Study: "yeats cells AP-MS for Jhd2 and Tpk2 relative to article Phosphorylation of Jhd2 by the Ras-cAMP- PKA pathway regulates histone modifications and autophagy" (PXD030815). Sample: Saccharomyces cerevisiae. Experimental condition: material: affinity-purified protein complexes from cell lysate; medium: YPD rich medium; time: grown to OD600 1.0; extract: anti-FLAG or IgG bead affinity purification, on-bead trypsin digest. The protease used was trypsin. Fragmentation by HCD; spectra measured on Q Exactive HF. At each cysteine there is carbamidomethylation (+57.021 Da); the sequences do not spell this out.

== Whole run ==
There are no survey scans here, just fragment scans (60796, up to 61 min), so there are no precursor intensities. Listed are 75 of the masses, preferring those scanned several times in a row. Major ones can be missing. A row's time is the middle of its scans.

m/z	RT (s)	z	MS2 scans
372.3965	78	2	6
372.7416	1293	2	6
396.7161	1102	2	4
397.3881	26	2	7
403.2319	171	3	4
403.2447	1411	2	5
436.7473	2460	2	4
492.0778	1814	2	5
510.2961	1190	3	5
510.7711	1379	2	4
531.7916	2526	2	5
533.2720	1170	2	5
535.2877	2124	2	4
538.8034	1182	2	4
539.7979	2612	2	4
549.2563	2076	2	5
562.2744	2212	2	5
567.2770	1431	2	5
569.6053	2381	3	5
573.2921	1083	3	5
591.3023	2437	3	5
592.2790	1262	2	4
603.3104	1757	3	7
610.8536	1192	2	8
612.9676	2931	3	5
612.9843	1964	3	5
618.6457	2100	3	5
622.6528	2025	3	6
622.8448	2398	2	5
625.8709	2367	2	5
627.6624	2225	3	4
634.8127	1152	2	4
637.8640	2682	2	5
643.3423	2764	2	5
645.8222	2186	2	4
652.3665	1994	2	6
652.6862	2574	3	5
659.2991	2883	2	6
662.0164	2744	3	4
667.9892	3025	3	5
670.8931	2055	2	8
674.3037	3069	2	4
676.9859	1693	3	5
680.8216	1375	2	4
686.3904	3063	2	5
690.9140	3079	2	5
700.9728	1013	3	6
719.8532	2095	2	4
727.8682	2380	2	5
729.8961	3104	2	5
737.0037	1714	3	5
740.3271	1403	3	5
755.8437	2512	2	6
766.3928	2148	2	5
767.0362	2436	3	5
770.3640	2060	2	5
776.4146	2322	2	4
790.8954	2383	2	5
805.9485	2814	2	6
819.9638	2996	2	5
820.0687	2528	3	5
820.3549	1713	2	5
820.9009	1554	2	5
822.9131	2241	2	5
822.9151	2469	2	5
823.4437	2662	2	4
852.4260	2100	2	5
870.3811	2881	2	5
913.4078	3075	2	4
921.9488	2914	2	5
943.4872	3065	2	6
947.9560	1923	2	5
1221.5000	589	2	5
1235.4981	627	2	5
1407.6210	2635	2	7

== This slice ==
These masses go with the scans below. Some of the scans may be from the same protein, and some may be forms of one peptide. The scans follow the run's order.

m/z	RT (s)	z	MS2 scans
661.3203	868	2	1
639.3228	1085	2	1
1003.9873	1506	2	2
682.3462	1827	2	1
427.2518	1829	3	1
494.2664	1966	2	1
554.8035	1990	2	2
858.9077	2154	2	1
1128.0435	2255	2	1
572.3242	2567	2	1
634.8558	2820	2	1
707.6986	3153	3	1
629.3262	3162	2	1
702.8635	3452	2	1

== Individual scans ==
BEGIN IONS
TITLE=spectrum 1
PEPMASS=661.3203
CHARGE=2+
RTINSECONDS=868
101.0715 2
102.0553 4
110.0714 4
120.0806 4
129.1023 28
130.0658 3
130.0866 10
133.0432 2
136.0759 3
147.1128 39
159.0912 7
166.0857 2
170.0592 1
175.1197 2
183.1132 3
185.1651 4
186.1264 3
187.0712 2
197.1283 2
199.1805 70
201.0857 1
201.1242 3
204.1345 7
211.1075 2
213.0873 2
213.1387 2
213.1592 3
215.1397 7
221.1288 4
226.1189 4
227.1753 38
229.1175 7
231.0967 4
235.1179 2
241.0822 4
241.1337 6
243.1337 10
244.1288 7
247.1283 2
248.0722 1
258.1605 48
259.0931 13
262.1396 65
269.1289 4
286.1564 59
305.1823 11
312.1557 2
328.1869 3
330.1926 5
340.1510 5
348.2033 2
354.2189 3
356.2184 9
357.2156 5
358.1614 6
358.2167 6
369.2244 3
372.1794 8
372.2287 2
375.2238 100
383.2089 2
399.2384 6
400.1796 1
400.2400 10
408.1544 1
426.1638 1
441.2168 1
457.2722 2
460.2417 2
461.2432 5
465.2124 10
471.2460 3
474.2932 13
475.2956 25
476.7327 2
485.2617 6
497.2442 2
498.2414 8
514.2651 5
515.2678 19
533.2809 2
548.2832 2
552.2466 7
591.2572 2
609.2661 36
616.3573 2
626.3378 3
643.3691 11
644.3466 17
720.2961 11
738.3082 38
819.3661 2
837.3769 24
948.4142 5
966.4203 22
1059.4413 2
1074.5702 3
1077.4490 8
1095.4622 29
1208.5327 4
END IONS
Ions assigned:
147.1128	y1
204.1345	y2
305.1823	y3
465.2124	y4
552.2466	y5
609.2661	y6
738.3082	y7
837.3769	y8
966.4203	y9
1095.4622	y10
227.1753	b2
356.2184	b3
485.2617	b4
129.1023	y1-18
130.0866	y1-17
591.2572	y6-18
720.2961	y7-18
819.3661	y8-18
948.4142	y9-18
1077.4490	y10-18
199.1805	a2
340.1510	internal EEV-18
358.1614	internal EEV
372.1794	internal LEE
471.2460	internal LEEV
102.0553	imm. E
133.0432	imm. C(cam)
Likeliest peptide: LLEEVEGSCTGK 0.99
Source protein: DNA-directed RNA polymerase II subunit RPB7 (RPB7, P34087)

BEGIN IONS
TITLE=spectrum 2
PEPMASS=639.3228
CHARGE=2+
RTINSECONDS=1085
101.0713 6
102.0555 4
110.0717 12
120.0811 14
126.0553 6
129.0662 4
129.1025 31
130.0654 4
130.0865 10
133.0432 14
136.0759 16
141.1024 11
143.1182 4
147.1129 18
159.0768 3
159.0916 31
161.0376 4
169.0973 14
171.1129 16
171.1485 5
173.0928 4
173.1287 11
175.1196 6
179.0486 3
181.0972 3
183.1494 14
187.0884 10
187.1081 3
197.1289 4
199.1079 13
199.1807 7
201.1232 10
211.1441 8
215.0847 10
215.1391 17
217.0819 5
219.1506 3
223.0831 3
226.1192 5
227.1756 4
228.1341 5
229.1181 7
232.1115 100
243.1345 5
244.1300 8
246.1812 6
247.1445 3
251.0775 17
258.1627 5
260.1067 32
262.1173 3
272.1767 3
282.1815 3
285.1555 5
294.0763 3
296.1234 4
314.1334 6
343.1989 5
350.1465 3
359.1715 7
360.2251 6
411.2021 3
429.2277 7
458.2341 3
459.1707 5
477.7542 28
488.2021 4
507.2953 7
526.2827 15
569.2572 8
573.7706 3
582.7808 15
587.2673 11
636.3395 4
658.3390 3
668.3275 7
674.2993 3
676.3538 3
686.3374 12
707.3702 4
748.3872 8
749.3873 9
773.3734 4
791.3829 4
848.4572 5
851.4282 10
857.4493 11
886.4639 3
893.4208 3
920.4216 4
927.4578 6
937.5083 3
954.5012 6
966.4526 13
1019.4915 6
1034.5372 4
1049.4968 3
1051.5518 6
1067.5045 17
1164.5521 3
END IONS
Ions assigned:
147.1129	y1
246.1812	y2
360.2251	y3
507.2953	y4
636.3395	y5
707.3702	y6
851.4282	y8
966.4526	y9
1067.5045	y10
1164.5521	y11
582.7808	y11^2
211.1441	b2
129.1025	y1-18
130.0865	y1-17
343.1989	y3-17
1049.4968	y10-18
573.7706	y11-18^2
183.1494	a2
102.0555	imm. E
120.0811	imm. F
Likeliest peptide: LPTDGSAEFNVK 0.99
Source protein: DNA-directed RNA polymerase II subunit RPB7 (RPB7, P34087)

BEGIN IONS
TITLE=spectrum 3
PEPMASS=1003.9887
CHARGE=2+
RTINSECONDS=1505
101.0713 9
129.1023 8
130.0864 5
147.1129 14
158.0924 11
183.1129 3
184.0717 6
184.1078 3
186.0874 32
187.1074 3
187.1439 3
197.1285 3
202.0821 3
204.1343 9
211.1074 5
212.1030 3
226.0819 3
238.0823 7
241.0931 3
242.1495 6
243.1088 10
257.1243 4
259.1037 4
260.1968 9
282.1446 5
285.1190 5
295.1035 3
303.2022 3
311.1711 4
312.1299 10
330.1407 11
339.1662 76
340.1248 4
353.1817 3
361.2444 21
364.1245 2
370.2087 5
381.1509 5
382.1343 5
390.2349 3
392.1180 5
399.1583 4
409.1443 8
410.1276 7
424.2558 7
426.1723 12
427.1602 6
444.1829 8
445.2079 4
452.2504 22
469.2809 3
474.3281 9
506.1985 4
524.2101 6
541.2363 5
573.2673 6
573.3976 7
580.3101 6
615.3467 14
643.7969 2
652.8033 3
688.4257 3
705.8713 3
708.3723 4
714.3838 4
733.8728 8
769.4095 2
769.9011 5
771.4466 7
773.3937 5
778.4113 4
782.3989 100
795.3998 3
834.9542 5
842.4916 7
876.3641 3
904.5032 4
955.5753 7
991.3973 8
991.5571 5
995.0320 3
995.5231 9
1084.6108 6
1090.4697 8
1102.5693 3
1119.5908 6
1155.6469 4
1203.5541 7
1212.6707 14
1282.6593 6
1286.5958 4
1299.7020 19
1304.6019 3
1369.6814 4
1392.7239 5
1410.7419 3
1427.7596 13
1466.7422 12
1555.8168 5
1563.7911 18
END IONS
Ions assigned:
147.1129	y1
260.1968	y2
361.2444	y3
474.3281	y4
573.3976	y5
688.4257	y6
904.5032	y8
1119.5908	y10
1282.6593	y11
1369.6814	y12
1466.7422	y13
733.8728	y13^2
1563.7911	y14
782.3989	y14^2
186.0874	b2
243.1088	b3
330.1407	b4
444.1829	b5
541.2363	b6
129.1023	y1-18
130.0864	y1-17
1102.5693	y10-17
773.3937	y14-18^2
226.0819	b3-17
312.1299	b4-18
426.1723	b5-18
427.1602	b5-17
524.2101	b6-17
158.0924	a2
184.0717	internal SN-18
184.1078	internal NP-28
202.0821	internal SN
212.1030	internal NP
241.0931	internal GSN-18
259.1037	internal GSN
282.1446	internal PPS
445.2079	internal PPSY
573.2673	internal PPSYQ
101.0713	imm. Q
Likeliest peptide: NAGSNPPSYQSSEDVITIK 0.99
Source protein: DNA-directed RNA polymerase II subunit RPB7 (RPB7, P34087)

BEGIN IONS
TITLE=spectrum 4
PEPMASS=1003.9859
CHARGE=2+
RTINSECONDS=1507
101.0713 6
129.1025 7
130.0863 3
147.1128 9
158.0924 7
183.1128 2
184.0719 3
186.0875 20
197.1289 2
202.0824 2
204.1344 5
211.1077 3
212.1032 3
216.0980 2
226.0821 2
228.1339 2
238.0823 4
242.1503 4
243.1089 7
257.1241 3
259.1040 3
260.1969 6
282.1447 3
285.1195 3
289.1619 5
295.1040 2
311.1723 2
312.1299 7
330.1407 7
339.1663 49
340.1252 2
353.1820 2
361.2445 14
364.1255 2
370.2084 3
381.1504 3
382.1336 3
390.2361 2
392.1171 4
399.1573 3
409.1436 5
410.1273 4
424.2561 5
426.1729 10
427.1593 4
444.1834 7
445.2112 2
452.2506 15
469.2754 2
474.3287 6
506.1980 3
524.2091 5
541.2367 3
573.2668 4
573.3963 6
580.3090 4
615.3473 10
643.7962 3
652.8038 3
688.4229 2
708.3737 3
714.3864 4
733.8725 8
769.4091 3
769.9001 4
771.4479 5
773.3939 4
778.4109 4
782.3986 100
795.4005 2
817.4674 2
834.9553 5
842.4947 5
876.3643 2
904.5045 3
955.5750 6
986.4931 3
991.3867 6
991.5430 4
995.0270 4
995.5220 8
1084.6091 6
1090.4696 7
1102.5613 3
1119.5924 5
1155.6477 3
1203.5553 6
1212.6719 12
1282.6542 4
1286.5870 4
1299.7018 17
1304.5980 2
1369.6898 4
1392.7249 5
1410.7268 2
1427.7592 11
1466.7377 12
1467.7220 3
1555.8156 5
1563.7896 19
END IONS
The same precursor as scan 3 and at about the same time. Recurring here: that scan's y8, y10, y11, y12, y13, y13^2, y14 and y14^2.
Ions assigned:
147.1128	y1
260.1969	y2
361.2445	y3
474.3287	y4
573.3963	y5
688.4229	y6
817.4674	y7
904.5045	y8
1119.5924	y10
1282.6542	y11
1369.6898	y12
1466.7377	y13
733.8725	y13^2
1563.7896	y14
782.3986	y14^2
186.0875	b2
243.1089	b3
330.1407	b4
444.1834	b5
541.2367	b6
129.1025	y1-18
130.0863	y1-17
1102.5613	y10-17
773.3939	y14-18^2
226.0821	b3-17
312.1299	b4-18
426.1729	b5-18
427.1593	b5-17
524.2091	b6-17
158.0924	a2
184.0719	internal SN-18
202.0824	internal SN
212.1032	internal NP
216.0980	internal QS
259.1040	internal GSN
282.1447	internal PPS
445.2112	internal PPSY
573.2668	internal PPSYQ
101.0713	imm. Q
Likeliest peptide: NAGSNPPSYQSSEDVITIK 0.99
Source protein: DNA-directed RNA polymerase II subunit RPB7 (RPB7, P34087)

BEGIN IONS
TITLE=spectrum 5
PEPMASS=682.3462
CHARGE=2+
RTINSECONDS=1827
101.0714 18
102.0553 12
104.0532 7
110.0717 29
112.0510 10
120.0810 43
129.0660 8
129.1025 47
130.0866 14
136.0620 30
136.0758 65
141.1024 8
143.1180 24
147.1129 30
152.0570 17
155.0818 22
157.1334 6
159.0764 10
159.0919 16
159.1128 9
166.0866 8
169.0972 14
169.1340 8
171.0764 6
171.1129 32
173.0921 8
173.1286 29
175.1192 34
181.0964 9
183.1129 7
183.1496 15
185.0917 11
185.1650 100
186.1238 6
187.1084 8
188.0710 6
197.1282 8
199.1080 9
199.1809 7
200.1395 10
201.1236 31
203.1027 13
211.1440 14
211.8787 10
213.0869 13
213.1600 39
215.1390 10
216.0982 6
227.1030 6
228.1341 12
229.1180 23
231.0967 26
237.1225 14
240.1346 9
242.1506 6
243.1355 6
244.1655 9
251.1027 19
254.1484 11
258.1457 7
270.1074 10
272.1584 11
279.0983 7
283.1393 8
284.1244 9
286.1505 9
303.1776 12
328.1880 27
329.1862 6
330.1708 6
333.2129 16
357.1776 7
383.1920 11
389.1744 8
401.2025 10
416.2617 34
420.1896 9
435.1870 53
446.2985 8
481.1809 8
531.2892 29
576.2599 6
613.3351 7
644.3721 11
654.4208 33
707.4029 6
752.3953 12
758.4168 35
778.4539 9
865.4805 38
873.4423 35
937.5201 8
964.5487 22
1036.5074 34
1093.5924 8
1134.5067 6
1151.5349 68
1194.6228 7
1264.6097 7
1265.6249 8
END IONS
Ions assigned:
175.1192	y1
303.1776	y2
416.2617	y3
531.2892	y4
644.3721	y5
758.4168	y6
873.4423	y7
1036.5074	y8
1151.5349	y9
1264.6097	y10
213.1600	b2
328.1880	b3
286.1505	y2-17
1134.5067	y9-17
185.1650	a2
357.1776	internal DIQ
101.0714	imm. Q
136.0758	imm. Y
Likeliest peptide: VLDYDNIDIQR 0.99
Source protein: DNA-directed RNA polymerase II subunit RPB7 (RPB7, P34087)

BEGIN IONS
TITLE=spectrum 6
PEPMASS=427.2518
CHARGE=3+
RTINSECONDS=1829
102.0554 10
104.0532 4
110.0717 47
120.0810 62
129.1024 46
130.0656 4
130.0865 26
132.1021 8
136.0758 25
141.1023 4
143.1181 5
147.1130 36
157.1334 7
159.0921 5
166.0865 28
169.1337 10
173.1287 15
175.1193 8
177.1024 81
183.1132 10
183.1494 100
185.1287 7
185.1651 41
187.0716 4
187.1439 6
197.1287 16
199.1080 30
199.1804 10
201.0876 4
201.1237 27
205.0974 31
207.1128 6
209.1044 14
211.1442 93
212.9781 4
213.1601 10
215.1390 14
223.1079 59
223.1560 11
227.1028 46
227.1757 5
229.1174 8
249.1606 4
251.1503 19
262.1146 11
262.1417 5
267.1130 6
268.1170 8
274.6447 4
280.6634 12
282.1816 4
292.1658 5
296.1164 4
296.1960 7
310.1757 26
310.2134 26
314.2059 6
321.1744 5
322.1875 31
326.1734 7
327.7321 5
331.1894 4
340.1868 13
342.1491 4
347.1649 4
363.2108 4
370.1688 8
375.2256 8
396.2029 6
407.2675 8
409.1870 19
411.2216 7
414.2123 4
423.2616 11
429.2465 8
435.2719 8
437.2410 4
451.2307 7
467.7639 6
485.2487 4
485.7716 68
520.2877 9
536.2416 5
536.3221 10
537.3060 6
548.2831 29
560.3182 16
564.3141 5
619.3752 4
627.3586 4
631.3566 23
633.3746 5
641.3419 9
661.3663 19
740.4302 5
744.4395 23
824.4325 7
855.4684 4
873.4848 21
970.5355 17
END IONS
Ions assigned:
147.1130	y1
310.1757	y2
423.2616	y3
560.3182	y4
280.6634	y4^2
631.3566	y5
744.4395	y6
873.4848	y7
437.2410	y7^2
970.5355	y8
485.7716	y8^2
211.1442	b2
310.2134	b3
407.2675	b4
429.2465	b8^2
129.1024	y1-18
130.0865	y1-17
292.1658	y2-18
855.4684	y7-18
183.1494	a2
322.1875	internal IAH
326.1734	internal VPE
340.1868	internal PEI
411.2216	internal PEIA
414.2123	internal HIY
435.2719	internal IAHI
451.2307	internal EIAH
485.2487	internal AHIY
548.2831	internal PEIAH
661.3663	internal PEIAHI
102.0554	imm. E
110.0717	imm. H
136.0758	imm. Y
Likeliest peptide: PLVPEIAHIYK 0.99
Source protein: Ubiquitin-conjugating enzyme E2 4 (UBC4, P15731)

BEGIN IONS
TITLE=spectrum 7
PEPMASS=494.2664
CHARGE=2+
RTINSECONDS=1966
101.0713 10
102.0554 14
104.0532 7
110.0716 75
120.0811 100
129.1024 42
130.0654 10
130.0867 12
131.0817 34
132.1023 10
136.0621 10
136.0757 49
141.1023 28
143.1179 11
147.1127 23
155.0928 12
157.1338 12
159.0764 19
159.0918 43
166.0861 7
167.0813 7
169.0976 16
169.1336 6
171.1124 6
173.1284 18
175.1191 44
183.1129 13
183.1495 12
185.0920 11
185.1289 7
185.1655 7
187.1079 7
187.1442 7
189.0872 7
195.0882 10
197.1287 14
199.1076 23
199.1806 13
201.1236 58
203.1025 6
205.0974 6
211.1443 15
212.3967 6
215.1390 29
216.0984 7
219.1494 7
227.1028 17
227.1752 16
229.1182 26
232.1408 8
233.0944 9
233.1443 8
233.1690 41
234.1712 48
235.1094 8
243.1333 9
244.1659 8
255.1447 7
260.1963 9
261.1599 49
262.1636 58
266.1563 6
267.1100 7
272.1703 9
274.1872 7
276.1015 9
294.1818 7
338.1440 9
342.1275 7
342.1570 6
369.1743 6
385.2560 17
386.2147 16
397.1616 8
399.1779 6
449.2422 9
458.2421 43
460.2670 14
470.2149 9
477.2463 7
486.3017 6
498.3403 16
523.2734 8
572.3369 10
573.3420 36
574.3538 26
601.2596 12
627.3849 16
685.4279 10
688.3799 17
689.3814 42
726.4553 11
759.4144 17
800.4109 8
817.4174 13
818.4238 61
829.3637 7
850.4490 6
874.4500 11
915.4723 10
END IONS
Ions assigned:
175.1191	y1
272.1703	y2
385.2560	y3
486.3017	y4
573.3420	y5
759.4144	y6
874.4500	y7
229.1182	b2
255.1447	y2-17
201.1236	a2
159.0918	imm. W
Likeliest peptide: LDWSTIPR 0.99
Source protein: Pantothenate transporter FEN2 (FEN2, P25621)

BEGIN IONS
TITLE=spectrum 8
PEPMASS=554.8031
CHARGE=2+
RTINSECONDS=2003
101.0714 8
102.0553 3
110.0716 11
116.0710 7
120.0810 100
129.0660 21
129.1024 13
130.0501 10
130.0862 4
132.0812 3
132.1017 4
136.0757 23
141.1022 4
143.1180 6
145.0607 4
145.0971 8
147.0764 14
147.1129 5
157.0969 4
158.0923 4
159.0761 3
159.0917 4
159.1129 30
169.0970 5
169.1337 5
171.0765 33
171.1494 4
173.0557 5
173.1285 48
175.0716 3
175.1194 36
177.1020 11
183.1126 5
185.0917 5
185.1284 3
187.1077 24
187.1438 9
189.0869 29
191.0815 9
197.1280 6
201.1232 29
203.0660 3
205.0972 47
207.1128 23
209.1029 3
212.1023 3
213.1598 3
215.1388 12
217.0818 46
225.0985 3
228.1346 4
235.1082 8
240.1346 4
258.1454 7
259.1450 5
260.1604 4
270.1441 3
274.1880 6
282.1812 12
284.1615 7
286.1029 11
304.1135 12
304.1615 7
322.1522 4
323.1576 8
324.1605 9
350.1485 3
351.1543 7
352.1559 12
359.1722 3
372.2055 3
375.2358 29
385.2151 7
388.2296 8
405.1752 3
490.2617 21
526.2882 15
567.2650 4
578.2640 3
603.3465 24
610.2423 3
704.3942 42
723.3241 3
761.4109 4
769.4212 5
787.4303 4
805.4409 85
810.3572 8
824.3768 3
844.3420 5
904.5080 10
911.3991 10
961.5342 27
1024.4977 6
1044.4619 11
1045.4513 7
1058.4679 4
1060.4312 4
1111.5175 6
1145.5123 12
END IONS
Ions assigned:
175.1194	y1
375.2358	y3
490.2617	y4
603.3465	y5
704.3942	y6
805.4409	y7
904.5080	y8
961.5342	y9
205.0972	b2
158.0923	y1-17
787.4303	y7-18
177.1020	a2
240.1346	internal GVT-18
258.1454	internal GVT
120.0810	imm. F
Likeliest peptide: FGVTTLDSIR 0.99
Source protein: Malate dehydrogenase, mitochondrial (MDH1, P17505)

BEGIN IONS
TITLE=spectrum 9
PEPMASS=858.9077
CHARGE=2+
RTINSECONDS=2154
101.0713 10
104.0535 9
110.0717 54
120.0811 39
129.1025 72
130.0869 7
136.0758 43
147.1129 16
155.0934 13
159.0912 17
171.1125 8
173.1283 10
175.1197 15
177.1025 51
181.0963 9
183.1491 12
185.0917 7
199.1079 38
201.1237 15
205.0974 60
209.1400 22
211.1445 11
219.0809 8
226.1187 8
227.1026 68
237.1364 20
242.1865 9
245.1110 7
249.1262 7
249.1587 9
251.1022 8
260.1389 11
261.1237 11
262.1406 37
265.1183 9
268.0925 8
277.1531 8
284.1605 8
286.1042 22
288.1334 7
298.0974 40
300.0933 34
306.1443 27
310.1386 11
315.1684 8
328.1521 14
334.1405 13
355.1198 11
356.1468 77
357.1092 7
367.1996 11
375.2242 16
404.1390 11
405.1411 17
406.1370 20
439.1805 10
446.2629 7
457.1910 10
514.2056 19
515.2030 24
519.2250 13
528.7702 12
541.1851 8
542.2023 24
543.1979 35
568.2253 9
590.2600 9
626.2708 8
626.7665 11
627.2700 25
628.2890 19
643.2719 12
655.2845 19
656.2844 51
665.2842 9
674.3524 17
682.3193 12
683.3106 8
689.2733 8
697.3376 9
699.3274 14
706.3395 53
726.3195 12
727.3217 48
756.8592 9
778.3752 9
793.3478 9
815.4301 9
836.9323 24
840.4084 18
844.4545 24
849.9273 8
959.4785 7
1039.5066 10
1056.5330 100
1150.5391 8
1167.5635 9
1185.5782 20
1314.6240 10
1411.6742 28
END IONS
Ions assigned:
262.1406	y2
375.2242	y3
446.2629	y4
674.3524	y6
844.4545	y8
959.4785	y9
1056.5330	y10
528.7702	y10^2
1185.5782	y11
1314.6240	y12
1411.6742	y13
706.3395	y13^2
756.8592	y14^2
205.0974	b2
306.1443	b3
245.1110	y2-17
1039.5066	y10-17
1167.5635	y11-18
697.3376	y13-18^2
288.1334	b3-18
643.2719	b6-18
177.1025	a2
310.1386	internal TPE-18
328.1521	internal TPE
356.1468	internal PEE
457.1910	internal TPEE
568.2253	internal PEEPD
120.0811	imm. F
Likeliest peptide: GFTPEEPDGLNNALKD 0.99
Source protein: Malate dehydrogenase, mitochondrial (MDH1, P17505)

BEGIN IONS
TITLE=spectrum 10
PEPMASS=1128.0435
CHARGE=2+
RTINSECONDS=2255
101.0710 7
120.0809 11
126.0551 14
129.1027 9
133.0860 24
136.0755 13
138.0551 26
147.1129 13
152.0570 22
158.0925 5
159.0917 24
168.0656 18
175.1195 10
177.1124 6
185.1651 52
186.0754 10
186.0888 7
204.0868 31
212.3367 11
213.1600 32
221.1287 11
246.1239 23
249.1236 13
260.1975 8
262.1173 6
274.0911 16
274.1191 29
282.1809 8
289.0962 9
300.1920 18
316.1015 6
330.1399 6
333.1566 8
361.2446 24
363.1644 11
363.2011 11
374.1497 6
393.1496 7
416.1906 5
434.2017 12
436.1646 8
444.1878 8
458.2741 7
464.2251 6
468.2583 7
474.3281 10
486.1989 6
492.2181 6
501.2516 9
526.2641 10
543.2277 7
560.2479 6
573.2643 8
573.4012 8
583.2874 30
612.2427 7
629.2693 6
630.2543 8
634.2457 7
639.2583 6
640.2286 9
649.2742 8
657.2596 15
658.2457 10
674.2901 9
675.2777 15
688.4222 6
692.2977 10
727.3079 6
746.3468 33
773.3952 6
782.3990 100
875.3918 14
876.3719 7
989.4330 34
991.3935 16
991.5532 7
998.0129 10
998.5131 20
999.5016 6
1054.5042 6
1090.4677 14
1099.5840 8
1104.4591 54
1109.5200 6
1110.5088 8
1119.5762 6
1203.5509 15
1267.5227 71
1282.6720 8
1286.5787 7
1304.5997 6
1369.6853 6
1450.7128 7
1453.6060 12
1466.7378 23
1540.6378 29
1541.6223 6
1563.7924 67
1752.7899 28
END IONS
Relative to scan 3, the neutral mass is about 248.11 Da heavier. Shared peaks include scan 3's y3, y4, y5, y6, y12, y13, y14 and y14^2. Moved by the same mass: scan 3's b2 to 434.2017 (b4 here), b5 to 692.2977 (b7 here).
Ions assigned:
147.1129	y1
260.1975	y2
361.2446	y3
474.3281	y4
573.4012	y5
688.4222	y6
1369.6853	y12
1466.7378	y13
1563.7924	y14
782.3990	y14^2
249.1236	b2
363.1644	b3
434.2017	b4
692.2977	b7
129.1027	y1-18
773.3952	y14-18^2
416.1906	b4-18
560.2479	b6-18
674.2901	b7-18
675.2777	b7-17
221.1287	a2
330.1399	internal NAGS
333.1566	internal FNA
573.2643	internal PPSYQ
101.0710	imm. Q
120.0809	imm. F
136.0755	imm. Y
Likeliest peptide: TFNAGSNPPSYQSSEDVITIK 0.99
Source protein: DNA-directed RNA polymerase II subunit RPB7 (RPB7, P34087)

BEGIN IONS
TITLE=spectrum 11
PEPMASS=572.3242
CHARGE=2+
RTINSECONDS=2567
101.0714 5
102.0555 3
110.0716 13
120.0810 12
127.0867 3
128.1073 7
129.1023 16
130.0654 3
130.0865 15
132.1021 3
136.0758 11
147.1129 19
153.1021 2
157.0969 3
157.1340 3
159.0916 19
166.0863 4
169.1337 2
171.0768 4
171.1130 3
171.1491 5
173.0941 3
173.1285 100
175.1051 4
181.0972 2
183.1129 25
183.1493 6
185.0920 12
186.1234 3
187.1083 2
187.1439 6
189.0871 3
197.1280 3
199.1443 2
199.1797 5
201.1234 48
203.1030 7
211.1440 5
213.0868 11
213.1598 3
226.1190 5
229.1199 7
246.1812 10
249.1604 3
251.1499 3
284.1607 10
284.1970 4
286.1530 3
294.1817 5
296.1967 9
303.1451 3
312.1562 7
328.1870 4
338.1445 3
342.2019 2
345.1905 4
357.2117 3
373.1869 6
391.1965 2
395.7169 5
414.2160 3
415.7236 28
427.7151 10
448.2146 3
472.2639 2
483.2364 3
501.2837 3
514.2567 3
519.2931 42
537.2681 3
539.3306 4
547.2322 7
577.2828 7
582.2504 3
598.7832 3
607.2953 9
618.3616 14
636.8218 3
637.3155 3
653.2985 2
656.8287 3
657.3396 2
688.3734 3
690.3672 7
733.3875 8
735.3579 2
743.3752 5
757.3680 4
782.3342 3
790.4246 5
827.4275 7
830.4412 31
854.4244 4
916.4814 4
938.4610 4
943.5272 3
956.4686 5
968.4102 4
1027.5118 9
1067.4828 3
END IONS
Ions assigned:
147.1129	y1
294.1817	y2
519.2931	y5
618.3616	y6
733.3875	y7
830.4412	y8
415.7236	y8^2
943.5272	y9
472.2639	y9^2
201.1234	b2
129.1023	y1-18
130.0865	y1-17
183.1129	b2-18
296.1967	b3-18
173.1285	a2
169.1337	internal VP-28
183.1493	internal LP-28
185.0920	internal PD-28
197.1280	internal VP
211.1440	internal LP
213.0868	internal PD
226.1190	internal PGA
312.1562	internal PDV
373.1869	internal PGAF
537.2681	internal PDVPGA
120.0810	imm. F
Likeliest peptide: VTLPDVPGAFK 0.99
Source protein: Threonine dehydratase, mitochondrial (ILV1, P00927)

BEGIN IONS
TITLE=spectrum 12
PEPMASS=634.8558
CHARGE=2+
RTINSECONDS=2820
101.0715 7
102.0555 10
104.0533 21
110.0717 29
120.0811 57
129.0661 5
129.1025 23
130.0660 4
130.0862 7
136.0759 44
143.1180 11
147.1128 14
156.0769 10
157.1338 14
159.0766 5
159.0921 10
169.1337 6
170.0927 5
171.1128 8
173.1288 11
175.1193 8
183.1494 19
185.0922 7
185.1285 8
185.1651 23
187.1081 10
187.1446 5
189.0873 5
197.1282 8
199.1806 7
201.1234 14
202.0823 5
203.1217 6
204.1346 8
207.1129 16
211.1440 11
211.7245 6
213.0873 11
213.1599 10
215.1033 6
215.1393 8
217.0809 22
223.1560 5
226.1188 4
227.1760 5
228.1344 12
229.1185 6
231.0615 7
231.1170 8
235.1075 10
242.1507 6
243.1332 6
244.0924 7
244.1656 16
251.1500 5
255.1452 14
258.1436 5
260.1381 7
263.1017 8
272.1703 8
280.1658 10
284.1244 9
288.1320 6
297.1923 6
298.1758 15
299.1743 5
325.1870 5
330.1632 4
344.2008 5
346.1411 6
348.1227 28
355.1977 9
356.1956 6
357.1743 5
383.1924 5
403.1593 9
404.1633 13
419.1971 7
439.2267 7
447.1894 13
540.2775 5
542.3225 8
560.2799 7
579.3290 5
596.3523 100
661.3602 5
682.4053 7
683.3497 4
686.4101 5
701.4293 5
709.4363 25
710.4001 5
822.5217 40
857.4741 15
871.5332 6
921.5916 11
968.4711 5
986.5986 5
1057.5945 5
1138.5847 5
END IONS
Ions assigned:
175.1193	y1
272.1703	y2
596.3523	y6
709.4363	y7
822.5217	y8
921.5916	y9
217.0809	b2
348.1227	b3
447.1894	b4
560.2799	b5
255.1452	y2-17
579.3290	y6-17
189.0873	a2
419.1971	a4
226.1188	internal PAG
228.1344	internal AGV
325.1870	internal PAGV
344.2008	internal MVL
346.1411	internal DMV
104.0533	imm. M
Likeliest peptide: TDMVLIPAGVPR 0.99
Source protein: Malate dehydrogenase, mitochondrial (MDH1, P17505)

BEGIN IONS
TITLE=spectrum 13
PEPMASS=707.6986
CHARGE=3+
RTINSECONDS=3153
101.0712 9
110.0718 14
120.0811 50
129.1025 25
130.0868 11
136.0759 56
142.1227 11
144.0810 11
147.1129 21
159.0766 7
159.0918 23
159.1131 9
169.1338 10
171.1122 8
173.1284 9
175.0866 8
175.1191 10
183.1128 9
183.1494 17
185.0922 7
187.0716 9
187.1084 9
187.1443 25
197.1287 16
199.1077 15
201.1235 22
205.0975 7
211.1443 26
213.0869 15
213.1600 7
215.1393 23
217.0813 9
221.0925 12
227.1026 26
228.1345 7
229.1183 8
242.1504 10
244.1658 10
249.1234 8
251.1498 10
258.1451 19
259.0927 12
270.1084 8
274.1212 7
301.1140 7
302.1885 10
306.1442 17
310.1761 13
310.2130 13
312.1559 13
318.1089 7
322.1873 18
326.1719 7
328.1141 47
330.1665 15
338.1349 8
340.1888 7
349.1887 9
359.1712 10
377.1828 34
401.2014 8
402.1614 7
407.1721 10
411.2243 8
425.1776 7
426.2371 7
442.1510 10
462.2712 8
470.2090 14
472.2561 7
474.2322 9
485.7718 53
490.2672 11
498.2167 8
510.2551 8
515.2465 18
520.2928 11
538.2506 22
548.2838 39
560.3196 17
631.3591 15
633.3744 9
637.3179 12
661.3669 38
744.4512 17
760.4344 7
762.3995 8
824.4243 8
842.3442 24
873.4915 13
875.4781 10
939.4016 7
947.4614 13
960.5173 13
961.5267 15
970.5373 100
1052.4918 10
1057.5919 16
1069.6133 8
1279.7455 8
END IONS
Compared with scan 6, the neutral mass is about 841.34 Da heavier. Recurring here: that scan's y1, y2, y4, y5, y7, y8 and y8^2. Shifted by that mass: scan 6's b2 to 1052.4918 (b10 here).
Ions assigned:
147.1129	y1
310.1761	y2
560.3196	y4
631.3591	y5
873.4915	y7
970.5373	y8
485.7718	y8^2
1069.6133	y9
1279.7455	y11
215.1393	b2
330.1665	b3
401.2014	b4
515.2465	b5
939.4016	b9
1052.4918	b10
129.1025	y1-18
130.0868	y1-17
197.1287	b2-18
312.1559	b3-18
498.2167	b5-17
187.1443	a2
301.1140	internal DAN
310.2130	internal PLV
322.1873	internal IAH
326.1719	internal DPL
328.1141	internal PDD
340.1888	internal PEI
402.1614	internal TDAN
411.2243	internal PEIA
538.2506	internal PDDPL
548.2838	internal PEIAH
637.3179	internal PDDPLV
661.3669	internal PEIAHI
110.0718	imm. H
136.0759	imm. Y
Likeliest peptide: LTDANPDDPLVPEIAHIYK 0.99
Source protein: Ubiquitin-conjugating enzyme E2 4 (UBC4, P15731)

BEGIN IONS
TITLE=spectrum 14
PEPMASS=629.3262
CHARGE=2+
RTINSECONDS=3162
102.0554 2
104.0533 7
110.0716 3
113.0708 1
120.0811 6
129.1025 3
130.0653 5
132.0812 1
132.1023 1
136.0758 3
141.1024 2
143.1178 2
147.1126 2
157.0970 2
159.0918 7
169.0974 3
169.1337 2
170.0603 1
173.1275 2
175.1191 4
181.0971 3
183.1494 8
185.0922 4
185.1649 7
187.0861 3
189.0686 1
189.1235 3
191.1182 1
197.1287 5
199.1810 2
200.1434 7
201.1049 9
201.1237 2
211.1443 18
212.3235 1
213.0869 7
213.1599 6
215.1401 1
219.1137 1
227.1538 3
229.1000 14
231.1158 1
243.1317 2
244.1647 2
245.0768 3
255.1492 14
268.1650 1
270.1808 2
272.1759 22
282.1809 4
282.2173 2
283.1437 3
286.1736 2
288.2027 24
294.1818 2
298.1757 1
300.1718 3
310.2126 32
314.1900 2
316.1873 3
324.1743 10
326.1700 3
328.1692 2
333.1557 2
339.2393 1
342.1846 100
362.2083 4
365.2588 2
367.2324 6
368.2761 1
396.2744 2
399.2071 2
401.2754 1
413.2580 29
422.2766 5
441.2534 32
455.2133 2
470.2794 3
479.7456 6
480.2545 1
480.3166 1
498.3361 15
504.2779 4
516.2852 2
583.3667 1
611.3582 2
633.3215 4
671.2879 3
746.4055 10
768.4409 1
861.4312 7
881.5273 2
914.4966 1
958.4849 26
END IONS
Ions assigned:
175.1191	y1
288.2027	y2
504.2779	y4
633.3215	y5
746.4055	y6
861.4312	y7
958.4849	y8
479.7456	y8^2
300.1718	b2
272.1759	a2
326.1700	internal LPD
455.2133	internal PDLE
671.2879	internal PDLETD
102.0554	imm. E
159.0918	imm. W
Likeliest peptide: WLPDLETDIR 0.99
Source protein: Vacuolar transporter chaperone 3 complex subunit 3 (VTC3, Q02725) (or a close relative)

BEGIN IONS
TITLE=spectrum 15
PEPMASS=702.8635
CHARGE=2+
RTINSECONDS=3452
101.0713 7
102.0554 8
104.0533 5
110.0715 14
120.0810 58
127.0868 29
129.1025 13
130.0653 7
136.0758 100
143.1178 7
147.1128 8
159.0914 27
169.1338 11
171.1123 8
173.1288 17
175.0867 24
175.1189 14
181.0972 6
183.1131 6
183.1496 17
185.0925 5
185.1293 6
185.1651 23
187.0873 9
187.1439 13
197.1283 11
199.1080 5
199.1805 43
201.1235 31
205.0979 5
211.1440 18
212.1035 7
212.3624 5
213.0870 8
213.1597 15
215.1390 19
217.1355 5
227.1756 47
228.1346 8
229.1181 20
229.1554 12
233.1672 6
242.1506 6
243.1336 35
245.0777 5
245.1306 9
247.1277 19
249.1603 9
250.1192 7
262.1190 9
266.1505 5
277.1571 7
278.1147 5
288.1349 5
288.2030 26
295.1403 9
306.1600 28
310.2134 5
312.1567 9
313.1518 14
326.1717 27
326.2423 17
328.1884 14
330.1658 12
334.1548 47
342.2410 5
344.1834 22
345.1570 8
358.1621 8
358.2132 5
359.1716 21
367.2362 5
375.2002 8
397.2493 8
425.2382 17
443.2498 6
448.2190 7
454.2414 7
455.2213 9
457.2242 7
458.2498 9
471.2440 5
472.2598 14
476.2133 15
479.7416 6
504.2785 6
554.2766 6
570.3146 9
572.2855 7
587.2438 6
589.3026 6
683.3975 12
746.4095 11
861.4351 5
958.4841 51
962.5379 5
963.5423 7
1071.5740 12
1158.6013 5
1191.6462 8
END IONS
Relative to scan 14, the neutral mass is about 147.07 Da heavier. Recurring here: that scan's y1, y2, y4, y6, y7, y8 and y8^2.
Ions assigned:
175.1189	y1
288.2030	y2
504.2785	y4
746.4095	y6
861.4351	y7
958.4841	y8
479.7416	y8^2
1071.5740	y9
334.1548	b2
306.1600	a2
312.1567	internal TDI-18
326.1717	internal LPD
330.1658	internal TDI
344.1834	internal LET
358.1621	internal DLE
102.0554	imm. E
120.0810	imm. F
159.0914	imm. W
Likeliest peptide: FWLPDLETDIR 0.99
Source protein: Vacuolar transporter chaperone 3 complex subunit 3 (VTC3, Q02725) (or a close relative)

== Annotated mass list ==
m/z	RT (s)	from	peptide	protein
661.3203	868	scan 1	LLEEVEGSCTGK	RPB7
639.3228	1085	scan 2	LPTDGSAEFNVK	RPB7
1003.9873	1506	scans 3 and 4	NAGSNPPSYQSSEDVITIK	RPB7
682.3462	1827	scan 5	VLDYDNIDIQR	RPB7
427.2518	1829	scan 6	PLVPEIAHIYK	UBC4
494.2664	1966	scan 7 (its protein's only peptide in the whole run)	LDWSTIPR	FEN2 (rests on one peptide)
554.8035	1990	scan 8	FGVTTLDSIR	MDH1
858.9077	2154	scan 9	GFTPEEPDGLNNALKD	MDH1
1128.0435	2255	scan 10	TFNAGSNPPSYQSSEDVITIK	RPB7
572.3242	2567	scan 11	VTLPDVPGAFK	ILV1
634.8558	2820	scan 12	TDMVLIPAGVPR	MDH1
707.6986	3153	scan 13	LTDANPDDPLVPEIAHIYK	UBC4
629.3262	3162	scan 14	WLPDLETDIR	VTC3 (or a close relative)
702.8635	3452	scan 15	FWLPDLETDIR	VTC3 (or a close relative)

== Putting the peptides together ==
- Scans 1, 2, 3, 4, 5 and 10: 5 peptides of DNA-directed RNA polymerase II subunit RPB7 (RPB7, P34087). These scans cover residues 30-41, 48-58, 62-73 and 120-140 of its 171 residues.
- Scans 6 and 13: 2 peptides of Ubiquitin-conjugating enzyme E2 4 (UBC4, P15731). These scans cover residues 111-129 of its 148 residues.
- Scans 8, 9 and 12: 3 peptides of Malate dehydrogenase, mitochondrial (MDH1, P17505). These scans cover residues 72-99 and 162-171 of its 334 residues.
- Scans 14 and 15: 2 peptides of Vacuolar transporter chaperone 3 complex subunit 3 (VTC3, Q02725). These scans cover residues 548-558 of its 835 residues. Each could also come from a close relative.